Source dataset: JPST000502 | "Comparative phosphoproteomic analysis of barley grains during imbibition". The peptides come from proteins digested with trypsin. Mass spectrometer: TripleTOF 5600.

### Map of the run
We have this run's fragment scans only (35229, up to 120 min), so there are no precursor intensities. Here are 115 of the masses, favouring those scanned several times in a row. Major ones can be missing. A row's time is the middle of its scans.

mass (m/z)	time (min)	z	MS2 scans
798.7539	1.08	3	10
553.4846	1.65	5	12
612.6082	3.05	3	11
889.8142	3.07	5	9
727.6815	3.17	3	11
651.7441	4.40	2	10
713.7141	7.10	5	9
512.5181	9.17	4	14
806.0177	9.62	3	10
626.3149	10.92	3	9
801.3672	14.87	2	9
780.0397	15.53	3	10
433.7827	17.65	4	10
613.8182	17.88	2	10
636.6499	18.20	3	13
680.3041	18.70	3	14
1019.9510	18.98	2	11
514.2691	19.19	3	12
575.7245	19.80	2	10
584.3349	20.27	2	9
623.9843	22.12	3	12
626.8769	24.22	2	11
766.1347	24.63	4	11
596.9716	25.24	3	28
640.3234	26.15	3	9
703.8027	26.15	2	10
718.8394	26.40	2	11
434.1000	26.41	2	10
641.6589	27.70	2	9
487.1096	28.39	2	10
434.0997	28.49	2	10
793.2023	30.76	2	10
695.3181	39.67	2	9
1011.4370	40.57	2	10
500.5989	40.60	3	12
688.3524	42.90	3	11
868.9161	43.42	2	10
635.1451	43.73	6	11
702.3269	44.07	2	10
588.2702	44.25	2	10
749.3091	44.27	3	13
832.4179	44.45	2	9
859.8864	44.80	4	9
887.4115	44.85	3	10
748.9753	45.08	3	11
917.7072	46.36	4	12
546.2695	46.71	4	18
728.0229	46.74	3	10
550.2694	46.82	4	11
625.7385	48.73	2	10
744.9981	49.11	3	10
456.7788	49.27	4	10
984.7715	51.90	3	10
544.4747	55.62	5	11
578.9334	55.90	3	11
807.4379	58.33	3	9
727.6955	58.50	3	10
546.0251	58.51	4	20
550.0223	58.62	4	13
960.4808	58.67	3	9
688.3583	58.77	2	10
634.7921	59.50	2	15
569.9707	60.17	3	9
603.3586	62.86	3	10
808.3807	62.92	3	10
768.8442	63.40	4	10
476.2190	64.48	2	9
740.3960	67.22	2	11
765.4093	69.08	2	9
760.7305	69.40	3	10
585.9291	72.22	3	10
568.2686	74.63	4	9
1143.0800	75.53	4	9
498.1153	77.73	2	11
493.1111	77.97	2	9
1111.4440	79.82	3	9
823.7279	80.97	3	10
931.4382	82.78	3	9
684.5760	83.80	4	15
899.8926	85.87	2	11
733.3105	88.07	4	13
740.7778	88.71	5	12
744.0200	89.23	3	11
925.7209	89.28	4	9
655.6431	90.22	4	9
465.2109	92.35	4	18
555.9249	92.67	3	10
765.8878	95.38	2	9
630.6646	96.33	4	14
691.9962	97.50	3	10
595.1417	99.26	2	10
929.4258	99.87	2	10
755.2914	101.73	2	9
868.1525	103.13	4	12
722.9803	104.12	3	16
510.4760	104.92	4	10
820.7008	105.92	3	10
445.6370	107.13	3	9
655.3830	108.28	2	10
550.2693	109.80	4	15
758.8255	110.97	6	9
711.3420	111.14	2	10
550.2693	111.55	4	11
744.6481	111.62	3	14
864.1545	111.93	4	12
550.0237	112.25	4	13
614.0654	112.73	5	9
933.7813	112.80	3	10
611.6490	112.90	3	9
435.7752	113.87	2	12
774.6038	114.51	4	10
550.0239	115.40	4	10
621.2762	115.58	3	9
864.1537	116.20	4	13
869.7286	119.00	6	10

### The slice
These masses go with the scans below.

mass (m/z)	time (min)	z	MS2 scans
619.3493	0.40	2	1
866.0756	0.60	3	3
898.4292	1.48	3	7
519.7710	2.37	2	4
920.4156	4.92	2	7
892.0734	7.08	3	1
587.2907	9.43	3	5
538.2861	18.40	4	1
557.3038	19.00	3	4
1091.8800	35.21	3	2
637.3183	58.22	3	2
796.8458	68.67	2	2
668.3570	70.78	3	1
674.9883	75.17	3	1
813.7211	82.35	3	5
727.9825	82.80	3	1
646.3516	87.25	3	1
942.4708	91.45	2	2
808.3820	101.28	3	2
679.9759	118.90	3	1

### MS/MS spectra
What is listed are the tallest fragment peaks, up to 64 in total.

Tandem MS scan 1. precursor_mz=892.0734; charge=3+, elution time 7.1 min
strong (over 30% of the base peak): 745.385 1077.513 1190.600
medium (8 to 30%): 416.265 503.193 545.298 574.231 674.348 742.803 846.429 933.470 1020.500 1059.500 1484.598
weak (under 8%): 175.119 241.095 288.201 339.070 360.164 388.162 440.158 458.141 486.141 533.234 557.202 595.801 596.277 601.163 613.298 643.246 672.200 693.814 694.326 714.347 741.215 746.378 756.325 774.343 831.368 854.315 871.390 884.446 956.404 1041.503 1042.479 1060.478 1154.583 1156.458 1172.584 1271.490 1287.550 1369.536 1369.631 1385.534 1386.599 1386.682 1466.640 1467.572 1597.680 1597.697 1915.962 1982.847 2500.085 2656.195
Sequence: S[+79.9663]GNFDASLGNLDNVIGSSTAEEQLR - high, 99%
Ions assigned: y1 (175.119), b3-98 (241.095), y2 (288.201), b3 (339.070), b4-98 (388.162), y3 (416.265), a4 (458.141), b4 (486.141), b5-98 (503.193), y4 (545.298), b6-98 (574.231), y11^2+ (595.801), b5 (601.163), b6 (672.200), y5 (674.348), b7-18 (741.215), y6 (745.385), b8-98 (774.343), b9-98 (831.368), y7 (846.429), b8-18 (854.315), y8 (933.470), y9 (1020.500), y10-18 (1059.500), y10-17 (1060.478), y10 (1077.513), b11 (1156.458), y11-18 (1172.584), y11 (1190.600), b12 (1271.490), b13-98 (1287.550), b13 (1385.534), y13-17 (1386.682), b14-17 (1467.572), b14 (1484.598), b15 (1597.697), y18 (1915.962), b20-18 (1982.847), b24 (2500.085)

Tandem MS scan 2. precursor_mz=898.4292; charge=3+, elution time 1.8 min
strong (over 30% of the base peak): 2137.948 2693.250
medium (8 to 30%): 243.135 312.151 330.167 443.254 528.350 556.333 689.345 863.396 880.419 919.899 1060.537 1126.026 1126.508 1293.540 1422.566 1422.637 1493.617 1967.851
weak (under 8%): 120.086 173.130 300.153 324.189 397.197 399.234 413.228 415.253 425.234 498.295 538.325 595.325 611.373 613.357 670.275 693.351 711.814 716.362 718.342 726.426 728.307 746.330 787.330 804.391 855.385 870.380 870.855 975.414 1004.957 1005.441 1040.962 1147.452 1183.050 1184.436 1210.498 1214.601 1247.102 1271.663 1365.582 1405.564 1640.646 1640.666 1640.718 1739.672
Sequence: LSELLGLEVVM[+15.9949]APDC[+305.0682]IGQEVEK - fairly high, 85%; alternatively none of these - very low, 15%
Ions assigned: a2 (173.130), int. EL (243.135), int. GLE (300.153), b3-18 (312.151), b3 (330.167), a4 (415.253), b4-18 (425.234), b4 (443.254), b5-18 (538.325), b5 (556.333), b6 (613.357), y6 (689.345), b7 (726.426), y13^2+ (870.380), y14^2+ (919.899), y15-18^2+ (975.414), y16^2+ (1040.962), y18^2+ (1126.026), y8 (1210.498), y20^2+ (1247.102), y10-17 (1405.564), y10 (1422.566), y11 (1493.617), y12 (1640.666), y15 (1967.851), y17 (2137.948)

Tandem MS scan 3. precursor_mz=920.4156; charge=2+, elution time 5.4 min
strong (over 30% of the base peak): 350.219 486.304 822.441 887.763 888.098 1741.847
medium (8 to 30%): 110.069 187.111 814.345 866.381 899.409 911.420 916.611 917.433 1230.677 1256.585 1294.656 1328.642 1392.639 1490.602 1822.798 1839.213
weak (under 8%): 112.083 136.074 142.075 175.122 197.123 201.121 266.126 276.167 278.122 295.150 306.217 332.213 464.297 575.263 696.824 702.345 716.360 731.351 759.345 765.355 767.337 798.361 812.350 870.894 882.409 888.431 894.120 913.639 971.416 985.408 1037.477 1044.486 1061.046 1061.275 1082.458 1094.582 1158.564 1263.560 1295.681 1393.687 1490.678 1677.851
Sequence: VLHPQLS[+79.9663]GQM[+15.9949]S[+79.9663]PLTR - high, 99%
Ions assigned: imm(H) (110.069), y1 (175.122), y2 (276.167), b3-18 (332.213), b3 (350.219), y4 (486.304), y12-98^2+ (696.824), y13-98^2+ (765.355), y13^2+ (814.345), y14^2+ (870.894), precursor-18^2+ (911.420), y8 (985.408), y12-98 (1392.639), y12 (1490.602)

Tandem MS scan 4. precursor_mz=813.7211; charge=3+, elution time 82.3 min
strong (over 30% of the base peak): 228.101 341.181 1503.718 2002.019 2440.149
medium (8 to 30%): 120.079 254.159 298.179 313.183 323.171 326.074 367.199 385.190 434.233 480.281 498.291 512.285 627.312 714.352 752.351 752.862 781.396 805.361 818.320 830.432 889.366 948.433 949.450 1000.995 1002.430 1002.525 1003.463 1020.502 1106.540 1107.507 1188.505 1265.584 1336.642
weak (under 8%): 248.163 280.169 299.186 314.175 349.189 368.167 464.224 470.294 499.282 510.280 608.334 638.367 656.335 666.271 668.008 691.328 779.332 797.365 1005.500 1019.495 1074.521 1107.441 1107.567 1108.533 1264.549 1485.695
Sequence: S[+79.9663]ASLPVTSIPAASASASFSDSLHR - medium, 65%; alternatively SAS[+79.9663]LPVTSIPAASASASFSDSLHR - very low, 25%
Ions assigned under the best match: imm(F) (120.079), b3-98 (228.101), b3 (326.074), b4-98 (341.181), int. PVTSI (498.291), y4 (512.285), y5 (627.312), y6 (714.352), y15^2+ (752.351), b8-18 (805.361), y20^2+ (1000.995), y9 (1019.495), y10 (1106.540), y15-18 (1485.695), y15 (1503.718)

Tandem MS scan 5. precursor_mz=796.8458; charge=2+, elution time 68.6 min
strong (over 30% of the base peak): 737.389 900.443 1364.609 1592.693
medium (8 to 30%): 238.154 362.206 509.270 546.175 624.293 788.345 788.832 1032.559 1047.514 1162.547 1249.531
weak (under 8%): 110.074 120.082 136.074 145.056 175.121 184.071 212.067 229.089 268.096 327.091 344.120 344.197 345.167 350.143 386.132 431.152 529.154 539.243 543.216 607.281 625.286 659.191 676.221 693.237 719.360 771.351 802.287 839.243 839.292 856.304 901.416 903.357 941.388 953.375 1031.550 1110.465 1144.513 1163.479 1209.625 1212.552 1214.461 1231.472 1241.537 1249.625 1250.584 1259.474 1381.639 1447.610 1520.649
Sequence: NNDSDFYLDFNTK - high, 99%
Ions assigned: imm(F) (120.082), imm(Y) (136.074), b2-17 (212.067), b2 (229.089), b3-17 (327.091), b3 (344.120), y3-18 (344.197), y3 (362.206), b4 (431.152), y4 (509.270), b5-17 (529.154), b5 (546.175), y5-17 (607.281), y5 (624.293), y10^2+ (625.286), b6-17 (676.221), b6 (693.237), y6-18 (719.360), y6 (737.389), precursor-17^2+ (788.345), b7-17 (839.292), b7 (856.304), y7 (900.443), y8 (1047.514), y9-18 (1144.513), y9 (1162.547), b10-17 (1214.461), b10 (1231.472), y11 (1364.609)

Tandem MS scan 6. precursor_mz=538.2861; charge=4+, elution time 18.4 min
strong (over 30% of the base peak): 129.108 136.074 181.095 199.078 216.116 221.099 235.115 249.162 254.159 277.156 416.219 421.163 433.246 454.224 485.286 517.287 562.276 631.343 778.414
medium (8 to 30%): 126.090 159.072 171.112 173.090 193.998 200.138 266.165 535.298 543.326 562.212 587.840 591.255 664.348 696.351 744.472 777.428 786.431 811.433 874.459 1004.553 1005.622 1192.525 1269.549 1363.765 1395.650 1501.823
Sequence: LYGVEPTESAVLNGGKPGPHK - fairly high, 90%
Ions assigned: imm(Y) (136.074), a2 (249.162), b2 (277.156), b4 (433.246), y5 (535.298), b5 (562.276), y12^2+ (587.840), y13^2+ (631.343), y8 (777.428), y9-17 (874.459), y10 (1004.553)

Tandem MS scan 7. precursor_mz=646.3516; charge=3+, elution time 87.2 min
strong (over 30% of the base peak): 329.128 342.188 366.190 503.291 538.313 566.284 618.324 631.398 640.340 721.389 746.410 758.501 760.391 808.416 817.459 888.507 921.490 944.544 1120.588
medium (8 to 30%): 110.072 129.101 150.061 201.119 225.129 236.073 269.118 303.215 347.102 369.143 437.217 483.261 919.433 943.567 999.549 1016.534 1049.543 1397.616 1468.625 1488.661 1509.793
Sequence: SLLDHLELQAADASGLRK - fairly high, 90%
Ions assigned: imm(H) (110.072), y1-18 (129.101), b2 (201.119), y2 (303.215), b5 (566.284), y6 (631.398), precursor-18^3+ (640.340), y7 (746.410), b7 (808.416), y8 (817.459), y9 (888.507), b8 (921.490), y10 (1016.534), b9 (1049.543), b10 (1120.588)

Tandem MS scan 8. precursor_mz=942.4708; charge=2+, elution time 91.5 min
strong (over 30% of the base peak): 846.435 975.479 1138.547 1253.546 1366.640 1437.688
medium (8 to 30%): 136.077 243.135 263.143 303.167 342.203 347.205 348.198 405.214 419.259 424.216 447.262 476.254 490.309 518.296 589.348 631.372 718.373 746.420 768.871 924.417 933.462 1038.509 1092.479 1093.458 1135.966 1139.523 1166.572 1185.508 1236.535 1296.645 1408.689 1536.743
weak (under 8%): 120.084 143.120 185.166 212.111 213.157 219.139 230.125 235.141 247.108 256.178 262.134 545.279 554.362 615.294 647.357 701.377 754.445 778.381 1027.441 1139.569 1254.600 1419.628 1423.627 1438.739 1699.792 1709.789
Sequence: LAYVALDYEQELETAR - high, 99%
Ions assigned: imm(Y) (136.077), int. EL (243.135), y3 (347.205), b3 (348.198), int. AYVA (405.214), b4 (447.262), y4 (476.254), b5 (518.296), b6 (631.372), y6 (718.373), b7 (746.420), y13^2+ (768.871), y7 (846.435), precursor-18^2+ (933.462), y8 (975.479), b9 (1038.509), y9 (1138.547), b10 (1166.572), y10-17 (1236.535), y10 (1253.546), y11 (1366.640), b12 (1408.689), y12 (1437.688), y13 (1536.743), y14 (1699.792)

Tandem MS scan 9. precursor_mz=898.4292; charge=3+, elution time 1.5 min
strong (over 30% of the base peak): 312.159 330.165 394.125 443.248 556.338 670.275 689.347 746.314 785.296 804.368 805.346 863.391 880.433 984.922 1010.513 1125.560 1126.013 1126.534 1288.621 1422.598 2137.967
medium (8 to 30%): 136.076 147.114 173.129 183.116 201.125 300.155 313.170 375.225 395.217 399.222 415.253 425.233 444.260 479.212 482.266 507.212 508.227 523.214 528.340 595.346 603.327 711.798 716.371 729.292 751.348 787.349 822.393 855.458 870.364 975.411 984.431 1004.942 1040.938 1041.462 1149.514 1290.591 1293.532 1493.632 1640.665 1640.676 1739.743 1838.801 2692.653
The same precursor as scan 2 and at about the same time. The peaks in common include that scan's b4, b5, y6, y11, y12, y13^2+, y17 and y18^2+.
Sequence: LSELLGLEVVM[+15.9949]APDC[+305.0682]IGQEVEK - fairly high, 85%; alternatively none of these - very low, 15%
Ions assigned: y1 (147.114), a2 (173.129), b2-18 (183.116), b2 (201.125), int. GLE (300.155), b3-18 (312.159), b3 (330.165), y3 (375.225), int. GLEV (399.222), a4 (415.253), b4-18 (425.233), b4 (443.248), a5 (528.340), b5 (556.338), b6-18 (595.346), y6 (689.347), y10^2+ (711.798), y13^2+ (870.364), y15-18^2+ (975.411), y15^2+ (984.431), y18^2+ (1126.013), y21^2+ (1290.591), y10 (1422.598), y11 (1493.632), y12 (1640.665), y13 (1739.743), y14 (1838.801), y17 (2137.967)

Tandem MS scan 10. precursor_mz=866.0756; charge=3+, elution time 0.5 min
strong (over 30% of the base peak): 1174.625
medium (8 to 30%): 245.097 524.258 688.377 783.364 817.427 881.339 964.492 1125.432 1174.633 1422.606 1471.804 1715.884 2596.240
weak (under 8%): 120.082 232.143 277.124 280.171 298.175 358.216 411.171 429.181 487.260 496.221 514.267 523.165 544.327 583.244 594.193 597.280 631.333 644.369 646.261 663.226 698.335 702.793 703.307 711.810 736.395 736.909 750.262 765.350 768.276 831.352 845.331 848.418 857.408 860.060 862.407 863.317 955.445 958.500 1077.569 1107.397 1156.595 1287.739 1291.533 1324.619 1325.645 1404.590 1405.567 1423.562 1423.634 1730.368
Sequence: SGS[+79.9663]PNASSLPM[+15.9949]PSIPIFEGSNVVGR - medium, 75%; alternatively S[+79.9663]GSPNASSLPM[+15.9949]PSIPIFEGSNVVGR - very low, 25%
Ions assigned under the best match: imm(F) (120.082), y2 (232.143), int. PM[+15.9949] (245.097), int. SLP (298.175), int. PIF (358.216), int. PM[+15.9949]PS (429.181), int. PIFE (487.260), b6-98 (496.221), b5 (523.165), y5 (544.327), b7-98 (583.244), b6 (594.193), b7-18 (663.226), y7 (688.377), y14^2+ (736.395), b9-98 (783.364), y8 (817.427), precursor-18^3+ (860.060), b9-18 (863.317), b9 (881.339), y18^2+ (958.500), y9 (964.492), y10 (1077.569), b11-18 (1107.397), b11 (1125.432), y11-18 (1156.595), y11 (1174.625), b14-98 (1324.619), b14-18 (1404.590), b14-17 (1405.567), b14 (1422.606), y14 (1471.804), y16 (1715.884)

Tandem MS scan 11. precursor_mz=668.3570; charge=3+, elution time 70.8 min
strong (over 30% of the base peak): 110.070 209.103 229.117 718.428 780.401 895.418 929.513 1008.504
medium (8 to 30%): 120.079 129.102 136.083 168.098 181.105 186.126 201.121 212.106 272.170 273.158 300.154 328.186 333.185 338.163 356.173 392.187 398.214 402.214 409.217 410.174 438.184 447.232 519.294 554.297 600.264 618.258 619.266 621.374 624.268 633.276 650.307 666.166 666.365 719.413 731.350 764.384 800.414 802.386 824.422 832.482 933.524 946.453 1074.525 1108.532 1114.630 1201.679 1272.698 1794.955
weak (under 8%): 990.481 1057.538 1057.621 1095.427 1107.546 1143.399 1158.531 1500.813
Sequence: HAFFDLASGKPNPLVAYR - high, 99%
Ions assigned: imm(H) (110.070), imm(F) (120.079), a2 (181.105), int. DL-28 (201.121), b2 (209.103), int. DL (229.117), int. DLA (300.154), b3-18 (338.163), b3 (356.173), y3-17 (392.187), y3 (409.217), b5-18 (600.264), b5 (618.258), y5 (621.374), y6 (718.428), b6 (731.350), b7 (802.386), b16-18^2+ (824.422), y7 (832.482), y8 (929.513), b9 (946.453), y9 (1057.621), b10 (1074.525), y10 (1114.630), y11 (1201.679), y12 (1272.698), y14 (1500.813), y16 (1794.955)

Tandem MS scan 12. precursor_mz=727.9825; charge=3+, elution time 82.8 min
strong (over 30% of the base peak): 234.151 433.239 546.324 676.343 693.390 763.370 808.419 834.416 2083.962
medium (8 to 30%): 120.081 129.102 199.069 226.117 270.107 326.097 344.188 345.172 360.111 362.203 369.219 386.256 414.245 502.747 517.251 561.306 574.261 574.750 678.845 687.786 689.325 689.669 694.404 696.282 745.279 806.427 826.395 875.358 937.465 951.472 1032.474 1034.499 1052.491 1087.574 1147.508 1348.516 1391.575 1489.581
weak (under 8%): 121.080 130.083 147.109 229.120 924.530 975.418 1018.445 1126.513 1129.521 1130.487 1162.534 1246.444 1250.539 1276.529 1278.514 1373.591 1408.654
Sequence: RGSIFDSAS[+79.9663]EDEDFLAQSK - high, 99%
Ions assigned: imm(F) (120.081), y1-18 (129.102), y3-18 (344.188), y3-17 (345.172), y3 (362.203), b4 (414.245), y4 (433.239), y5 (546.324), b5 (561.306), b11-98^2+ (574.261), b6 (676.343), y6 (693.390), b13-98^2+ (696.282), b13^2+ (745.279), b7 (763.370), y7 (808.419), b8 (834.416), b15^2+ (875.358), y8 (937.465), b10-98 (1032.474), y9-18 (1034.499), y9 (1052.491), b11-98 (1147.508), y11-98 (1250.539), b12-98 (1276.529), y11 (1348.516), b13-98 (1391.575), y13-17 (1489.581)

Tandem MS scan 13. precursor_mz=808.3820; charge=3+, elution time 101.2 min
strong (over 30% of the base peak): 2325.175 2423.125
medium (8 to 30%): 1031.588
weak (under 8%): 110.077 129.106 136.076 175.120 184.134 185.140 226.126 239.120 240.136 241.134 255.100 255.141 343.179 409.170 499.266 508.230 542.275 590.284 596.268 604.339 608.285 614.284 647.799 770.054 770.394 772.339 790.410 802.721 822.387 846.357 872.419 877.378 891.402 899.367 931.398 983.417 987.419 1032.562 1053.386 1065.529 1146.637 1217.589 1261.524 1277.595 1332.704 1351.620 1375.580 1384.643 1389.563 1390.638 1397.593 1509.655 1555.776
Sequence: LGGRDDRPGS[+79.9663]ADDLKGETAGSLR - fairly high, 90%
Ions assigned: y1 (175.120), b5-18^2+ (241.134), b5 (499.266), b12-98^2+ (590.284), y6 (604.339), b13-98^2+ (647.799), b7 (770.394), y8 (790.410), y10 (1031.588), y16-98 (1555.776)

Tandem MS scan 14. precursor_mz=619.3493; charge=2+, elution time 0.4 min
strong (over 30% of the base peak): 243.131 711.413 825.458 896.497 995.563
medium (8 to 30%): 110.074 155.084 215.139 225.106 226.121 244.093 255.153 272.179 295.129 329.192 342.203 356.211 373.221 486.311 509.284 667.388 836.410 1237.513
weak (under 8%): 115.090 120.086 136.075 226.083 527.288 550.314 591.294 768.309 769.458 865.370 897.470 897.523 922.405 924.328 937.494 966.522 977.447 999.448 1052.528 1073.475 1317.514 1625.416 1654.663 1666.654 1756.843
Sequence: ELVANPQLTPR - high, 99%
Ions assigned: a2 (215.139), int. PQ (226.121), b2 (243.131), b3 (342.203), y6^2+ (356.211), y3 (373.221), y4 (486.311), b5 (527.288), y6 (711.413), y7 (825.458), y8 (896.497), b9 (966.522), y9 (995.563)

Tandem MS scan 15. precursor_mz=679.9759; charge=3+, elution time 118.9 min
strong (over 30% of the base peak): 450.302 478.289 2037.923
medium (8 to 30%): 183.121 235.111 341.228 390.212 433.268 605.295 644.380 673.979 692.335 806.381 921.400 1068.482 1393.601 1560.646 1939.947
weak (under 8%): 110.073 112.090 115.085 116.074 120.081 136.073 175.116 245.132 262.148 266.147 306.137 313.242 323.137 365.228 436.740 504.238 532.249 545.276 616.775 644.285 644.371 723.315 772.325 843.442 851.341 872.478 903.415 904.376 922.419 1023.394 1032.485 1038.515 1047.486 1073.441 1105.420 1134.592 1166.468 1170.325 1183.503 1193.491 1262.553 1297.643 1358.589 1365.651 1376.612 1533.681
Sequence: RAIHPS[+79.9663]LDFDNSTNGASR - high, 99%
Ions assigned: imm(H) (110.073), imm(F) (120.081), y1 (175.116), y2 (262.148), b3 (341.228), y4 (390.212), b8-98^2+ (436.740), b4 (478.289), y6 (605.295), b10^2+ (616.775), b6-98 (644.371), precursor-18^3+ (673.979), y7 (692.335), y8 (806.381), b8-98 (872.478), y9-17 (904.376), y9 (921.400), y10 (1068.482), b10-98 (1134.592), y11-17 (1166.468), y11 (1183.503), y14 (1560.646), precursor (2037.923)

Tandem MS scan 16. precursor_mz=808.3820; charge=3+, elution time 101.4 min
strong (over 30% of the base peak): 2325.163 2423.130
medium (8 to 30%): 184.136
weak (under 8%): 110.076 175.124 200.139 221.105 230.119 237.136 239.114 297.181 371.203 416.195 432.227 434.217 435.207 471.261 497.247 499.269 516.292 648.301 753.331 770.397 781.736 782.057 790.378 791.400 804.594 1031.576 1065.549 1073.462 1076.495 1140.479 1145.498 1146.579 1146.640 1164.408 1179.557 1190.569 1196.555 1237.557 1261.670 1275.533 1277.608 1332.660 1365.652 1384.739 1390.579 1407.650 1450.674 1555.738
Same precursor as scan 13 and at about the same time. The peaks in common include scan 13's b5, b7 and y10.
Sequence: LGGRDDRPGS[+79.9663]ADDLKGETAGSLR - fairly high, 90%
Ions assigned: a3 (200.139), b8^2+ (434.217), a5 (471.261), b10-98^2+ (497.247), b5 (499.269), y10^2+ (516.292), b14^2+ (753.331), b7 (770.397), y10 (1031.576), b10-18 (1073.462), b12-98 (1179.557), y13 (1332.660), b14-98 (1407.650), y16-98 (1555.738)

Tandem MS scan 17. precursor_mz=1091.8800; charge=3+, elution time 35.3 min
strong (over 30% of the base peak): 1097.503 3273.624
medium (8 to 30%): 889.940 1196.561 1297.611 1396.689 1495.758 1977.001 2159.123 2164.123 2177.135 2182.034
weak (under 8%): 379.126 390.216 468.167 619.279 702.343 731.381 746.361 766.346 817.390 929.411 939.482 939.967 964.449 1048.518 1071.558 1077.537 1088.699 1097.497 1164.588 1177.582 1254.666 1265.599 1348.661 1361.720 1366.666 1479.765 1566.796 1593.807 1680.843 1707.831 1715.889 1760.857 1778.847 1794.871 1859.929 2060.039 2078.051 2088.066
Sequence: M[+15.9949]REIAEAFLSTTINNAVVTVPAYFNDSQR - high, 99%
Ions assigned: y3 (390.216), y5 (619.279), b13-18^2+ (731.381), b6 (746.361), y6 (766.346), b7 (817.390), b16^2+ (889.940), y7 (929.411), b17^2+ (939.482), b8 (964.449), b9 (1077.537), y9 (1097.503), b10 (1164.588), y10 (1196.561), b23^2+ (1254.666), b11 (1265.599), y11 (1297.611), b12-18 (1348.661), b12 (1366.666), y12 (1396.689), b13 (1479.765), y13 (1495.758), y14 (1566.796), b14 (1593.807), y15 (1680.843), b15 (1707.831), b16-18 (1760.857), b16 (1778.847), y16 (1794.871), b17-18 (1859.929), b18 (1977.001), b19-18 (2060.039), b19 (2078.051), b20-18 (2159.123), b20 (2177.135), precursor (3273.624)

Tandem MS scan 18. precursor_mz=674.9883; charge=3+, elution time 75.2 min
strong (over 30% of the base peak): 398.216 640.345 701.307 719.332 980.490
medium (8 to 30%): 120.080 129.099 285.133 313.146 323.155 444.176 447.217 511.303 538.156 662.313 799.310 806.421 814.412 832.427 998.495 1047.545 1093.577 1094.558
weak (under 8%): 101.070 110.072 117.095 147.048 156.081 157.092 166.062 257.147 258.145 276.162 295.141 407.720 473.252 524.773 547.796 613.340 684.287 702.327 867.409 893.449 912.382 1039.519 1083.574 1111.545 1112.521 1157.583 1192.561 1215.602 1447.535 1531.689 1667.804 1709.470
Sequence: FHLLEPS[+79.9663]SSLLGSQGNEK - low, 45%; alternatively FHLLEPSS[+79.9663]SLLGSQGNEK - very low, 25%; alternatively FHLLEPSSS[+79.9663]LLGSQGNEK - very low, 20%
Ions assigned under the best match: imm(Q) (101.070), imm(H) (110.072), imm(F) (120.080), y2-18 (258.145), b2 (285.133), b3 (398.216), y4 (447.217), y9^2+ (473.252), b4 (511.303), b5 (640.345), y6 (662.313), y7 (719.332), b7-98 (806.421), y8-18 (814.412), y8 (832.427), b8-98 (893.449), b9-98 (980.490), b10-98 (1093.577)

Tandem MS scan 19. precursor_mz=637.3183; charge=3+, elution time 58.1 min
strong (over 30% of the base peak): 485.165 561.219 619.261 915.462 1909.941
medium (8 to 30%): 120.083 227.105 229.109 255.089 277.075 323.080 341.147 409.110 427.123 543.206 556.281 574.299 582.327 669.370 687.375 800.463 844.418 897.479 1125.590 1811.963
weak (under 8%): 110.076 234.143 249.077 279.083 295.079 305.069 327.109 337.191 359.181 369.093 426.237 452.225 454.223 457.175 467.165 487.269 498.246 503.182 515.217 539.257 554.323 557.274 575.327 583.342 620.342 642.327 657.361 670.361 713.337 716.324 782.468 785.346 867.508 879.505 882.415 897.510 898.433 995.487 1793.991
Sequence: KPENIFDAPLLSS[+79.9663]RDK - fairly high, 85%; alternatively KPENIFDAPLLS[+79.9663]SRDK - very low, 15%
Ions assigned under the best match: imm(F) (120.083), b3-18 (337.191), y4-98 (487.269), y8^2+ (498.246), a5 (554.323), y5-98 (574.299), b5 (582.327), y6-98 (687.375), int. PENIFD (716.324), y6 (785.346), y7-98 (800.463), b7 (844.418), b15^2+ (882.415), y8-98 (897.510), y7 (898.433), b8 (915.462), y8 (995.487), b10 (1125.590), precursor (1909.941)

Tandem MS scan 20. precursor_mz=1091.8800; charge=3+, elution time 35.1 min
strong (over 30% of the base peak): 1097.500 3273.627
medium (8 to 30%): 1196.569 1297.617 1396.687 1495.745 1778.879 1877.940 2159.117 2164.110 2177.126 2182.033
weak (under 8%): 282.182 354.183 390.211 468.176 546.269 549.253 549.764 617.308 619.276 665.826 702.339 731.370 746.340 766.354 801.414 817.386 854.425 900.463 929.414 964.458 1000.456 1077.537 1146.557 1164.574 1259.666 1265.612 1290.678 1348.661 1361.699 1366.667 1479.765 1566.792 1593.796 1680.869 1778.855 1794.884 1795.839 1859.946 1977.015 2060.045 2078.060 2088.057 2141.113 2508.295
The same precursor as scan 17 and at about the same time. Shared peaks include scan 17's y7, y9, y10, y11, y12, y13, y14 and y16.
Sequence: M[+15.9949]REIAEAFLSTTINNAVVTVPAYFNDSQR - high, 99%
Ions assigned: y3 (390.211), b4 (546.269), y9^2+ (549.253), b5 (617.308), y5 (619.276), b13-18^2+ (731.370), b6 (746.340), y6 (766.354), b7 (817.386), b15^2+ (854.425), b8-64 (900.463), y7 (929.414), b8 (964.458), y8 (1000.456), b9 (1077.537), y9 (1097.500), b10-18 (1146.557), b10 (1164.574), y10 (1196.569), b11 (1265.612), y11 (1297.617), b12-18 (1348.661), b12 (1366.667), y12 (1396.687), b13 (1479.765), y13 (1495.745), y14 (1566.792), b14 (1593.796), b16 (1778.879), y16 (1794.884), b17-18 (1859.946), b17 (1877.940), b18 (1977.015), b19-18 (2060.045), b19 (2078.060), b20-18 (2159.117), b20 (2177.126), b23 (2508.295), precursor (3273.627)

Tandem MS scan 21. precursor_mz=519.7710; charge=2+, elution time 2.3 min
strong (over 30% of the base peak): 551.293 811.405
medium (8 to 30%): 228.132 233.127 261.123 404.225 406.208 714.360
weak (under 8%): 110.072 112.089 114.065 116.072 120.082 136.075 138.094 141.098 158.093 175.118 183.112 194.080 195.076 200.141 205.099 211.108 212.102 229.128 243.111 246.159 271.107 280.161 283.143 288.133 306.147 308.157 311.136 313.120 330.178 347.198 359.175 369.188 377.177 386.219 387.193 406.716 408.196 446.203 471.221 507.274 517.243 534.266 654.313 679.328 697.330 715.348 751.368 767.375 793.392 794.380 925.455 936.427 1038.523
Sequence: LNPYFGTAR - high, 99%
Ions assigned: imm(F) (120.082), imm(Y) (136.075), y1-17 (158.093), y1 (175.118), a2 (200.141), int. FG (205.099), b2-17 (211.108), int. NP (212.102), b2 (228.132), y2-17 (229.128), int. PY-28 (233.127), y2 (246.159), int. PY (261.123), int. YF-28 (283.143), int. FGT-18 (288.133), int. FGT (306.147), b3-17 (308.157), int. YF (311.136), y3-17 (330.178), y3 (347.198), y4-18 (386.219), y4-17 (387.193), y4 (404.225), y7^2+ (406.208), b4-17 (471.221), y5-17 (534.266), y5 (551.293), y6-17 (697.330), y6 (714.360), b7 (793.392), y7-17 (794.380), y7 (811.405), y8 (925.455)

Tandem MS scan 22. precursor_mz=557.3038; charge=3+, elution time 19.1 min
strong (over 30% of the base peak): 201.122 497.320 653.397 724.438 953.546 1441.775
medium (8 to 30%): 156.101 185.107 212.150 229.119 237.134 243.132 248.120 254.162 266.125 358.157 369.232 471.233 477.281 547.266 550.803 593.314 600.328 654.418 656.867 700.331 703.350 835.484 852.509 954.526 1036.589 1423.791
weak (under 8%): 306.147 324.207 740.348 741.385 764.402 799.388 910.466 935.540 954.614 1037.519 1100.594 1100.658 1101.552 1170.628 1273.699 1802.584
Sequence: DIELVM[+15.9949]TQAGVPRPK - high, 99%
Ions assigned: a2 (201.122), b2 (229.119), int. IE (243.132), int. PR (254.162), b3 (358.157), y9^2+ (477.281), y4 (497.320), y10^2+ (550.803), y11^2+ (600.328), y6 (653.397), y12^2+ (656.867), y7 (724.438), y8-17 (835.484), y8 (852.509), y9-18 (935.540), y9 (953.546), y10-64 (1036.589), y10 (1100.594), y13-18 (1423.791), y13 (1441.775)

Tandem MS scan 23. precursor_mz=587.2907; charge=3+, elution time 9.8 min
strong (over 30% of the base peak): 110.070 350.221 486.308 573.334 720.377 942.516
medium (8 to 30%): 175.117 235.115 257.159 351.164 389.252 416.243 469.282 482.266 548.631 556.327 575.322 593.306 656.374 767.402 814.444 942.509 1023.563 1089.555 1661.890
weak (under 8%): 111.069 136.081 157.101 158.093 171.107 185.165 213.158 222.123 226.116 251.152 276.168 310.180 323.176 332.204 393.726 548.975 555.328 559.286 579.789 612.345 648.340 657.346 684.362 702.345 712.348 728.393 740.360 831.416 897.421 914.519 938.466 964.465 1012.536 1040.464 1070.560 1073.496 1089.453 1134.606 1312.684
Against scan 3, the neutral mass is about 79.97 Da lighter. Shared peaks include that scan's b3, y1, y2 and y4.
Sequence: VLHPQLS[+79.9663]GQM[+15.9949]SPLTR - high, 99%
Ions assigned: imm(H) (110.070), y1-17 (158.093), y1 (175.117), a2 (185.165), b2 (213.158), int. LH (251.152), y2 (276.168), b3-18 (332.204), b3 (350.221), y3 (389.252), y4-17 (469.282), y4 (486.308), y5-18 (555.328), y5 (573.334), b5 (575.322), y6-64 (656.374), y6 (720.377), b8-98 (814.444), y7-17 (831.416), b9-98 (942.516), b10-98 (1089.555), y12-98 (1312.684)

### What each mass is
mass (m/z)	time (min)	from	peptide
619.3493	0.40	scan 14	ELVANPQLTPR
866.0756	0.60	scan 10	SGS[+79.9663]PNASSLPM[+15.9949]PSIPIFEGSNVVGR (site uncertain)
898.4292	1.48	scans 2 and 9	LSELLGLEVVM[+15.9949]APDC[+305.0682]IGQEVEK
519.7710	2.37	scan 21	LNPYFGTAR
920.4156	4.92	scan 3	VLHPQLS[+79.9663]GQM[+15.9949]S[+79.9663]PLTR
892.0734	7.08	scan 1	S[+79.9663]GNFDASLGNLDNVIGSSTAEEQLR
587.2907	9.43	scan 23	VLHPQLS[+79.9663]GQM[+15.9949]SPLTR
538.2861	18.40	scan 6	LYGVEPTESAVLNGGKPGPHK
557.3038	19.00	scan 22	DIELVM[+15.9949]TQAGVPRPK
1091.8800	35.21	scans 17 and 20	M[+15.9949]REIAEAFLSTTINNAVVTVPAYFNDSQR
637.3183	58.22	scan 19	KPENIFDAPLLSS[+79.9663]RDK (site uncertain)
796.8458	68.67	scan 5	NNDSDFYLDFNTK
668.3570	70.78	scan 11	HAFFDLASGKPNPLVAYR
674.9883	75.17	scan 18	FHLLEPS[+79.9663]SSLLGSQGNEK (site uncertain)
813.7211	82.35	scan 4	S[+79.9663]ASLPVTSIPAASASASFSDSLHR (site uncertain)
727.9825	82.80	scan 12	RGSIFDSAS[+79.9663]EDEDFLAQSK
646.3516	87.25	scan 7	SLLDHLELQAADASGLRK
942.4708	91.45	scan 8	LAYVALDYEQELETAR
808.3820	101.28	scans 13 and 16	LGGRDDRPGS[+79.9663]ADDLKGETAGSLR
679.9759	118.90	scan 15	RAIHPS[+79.9663]LDFDNSTNGASR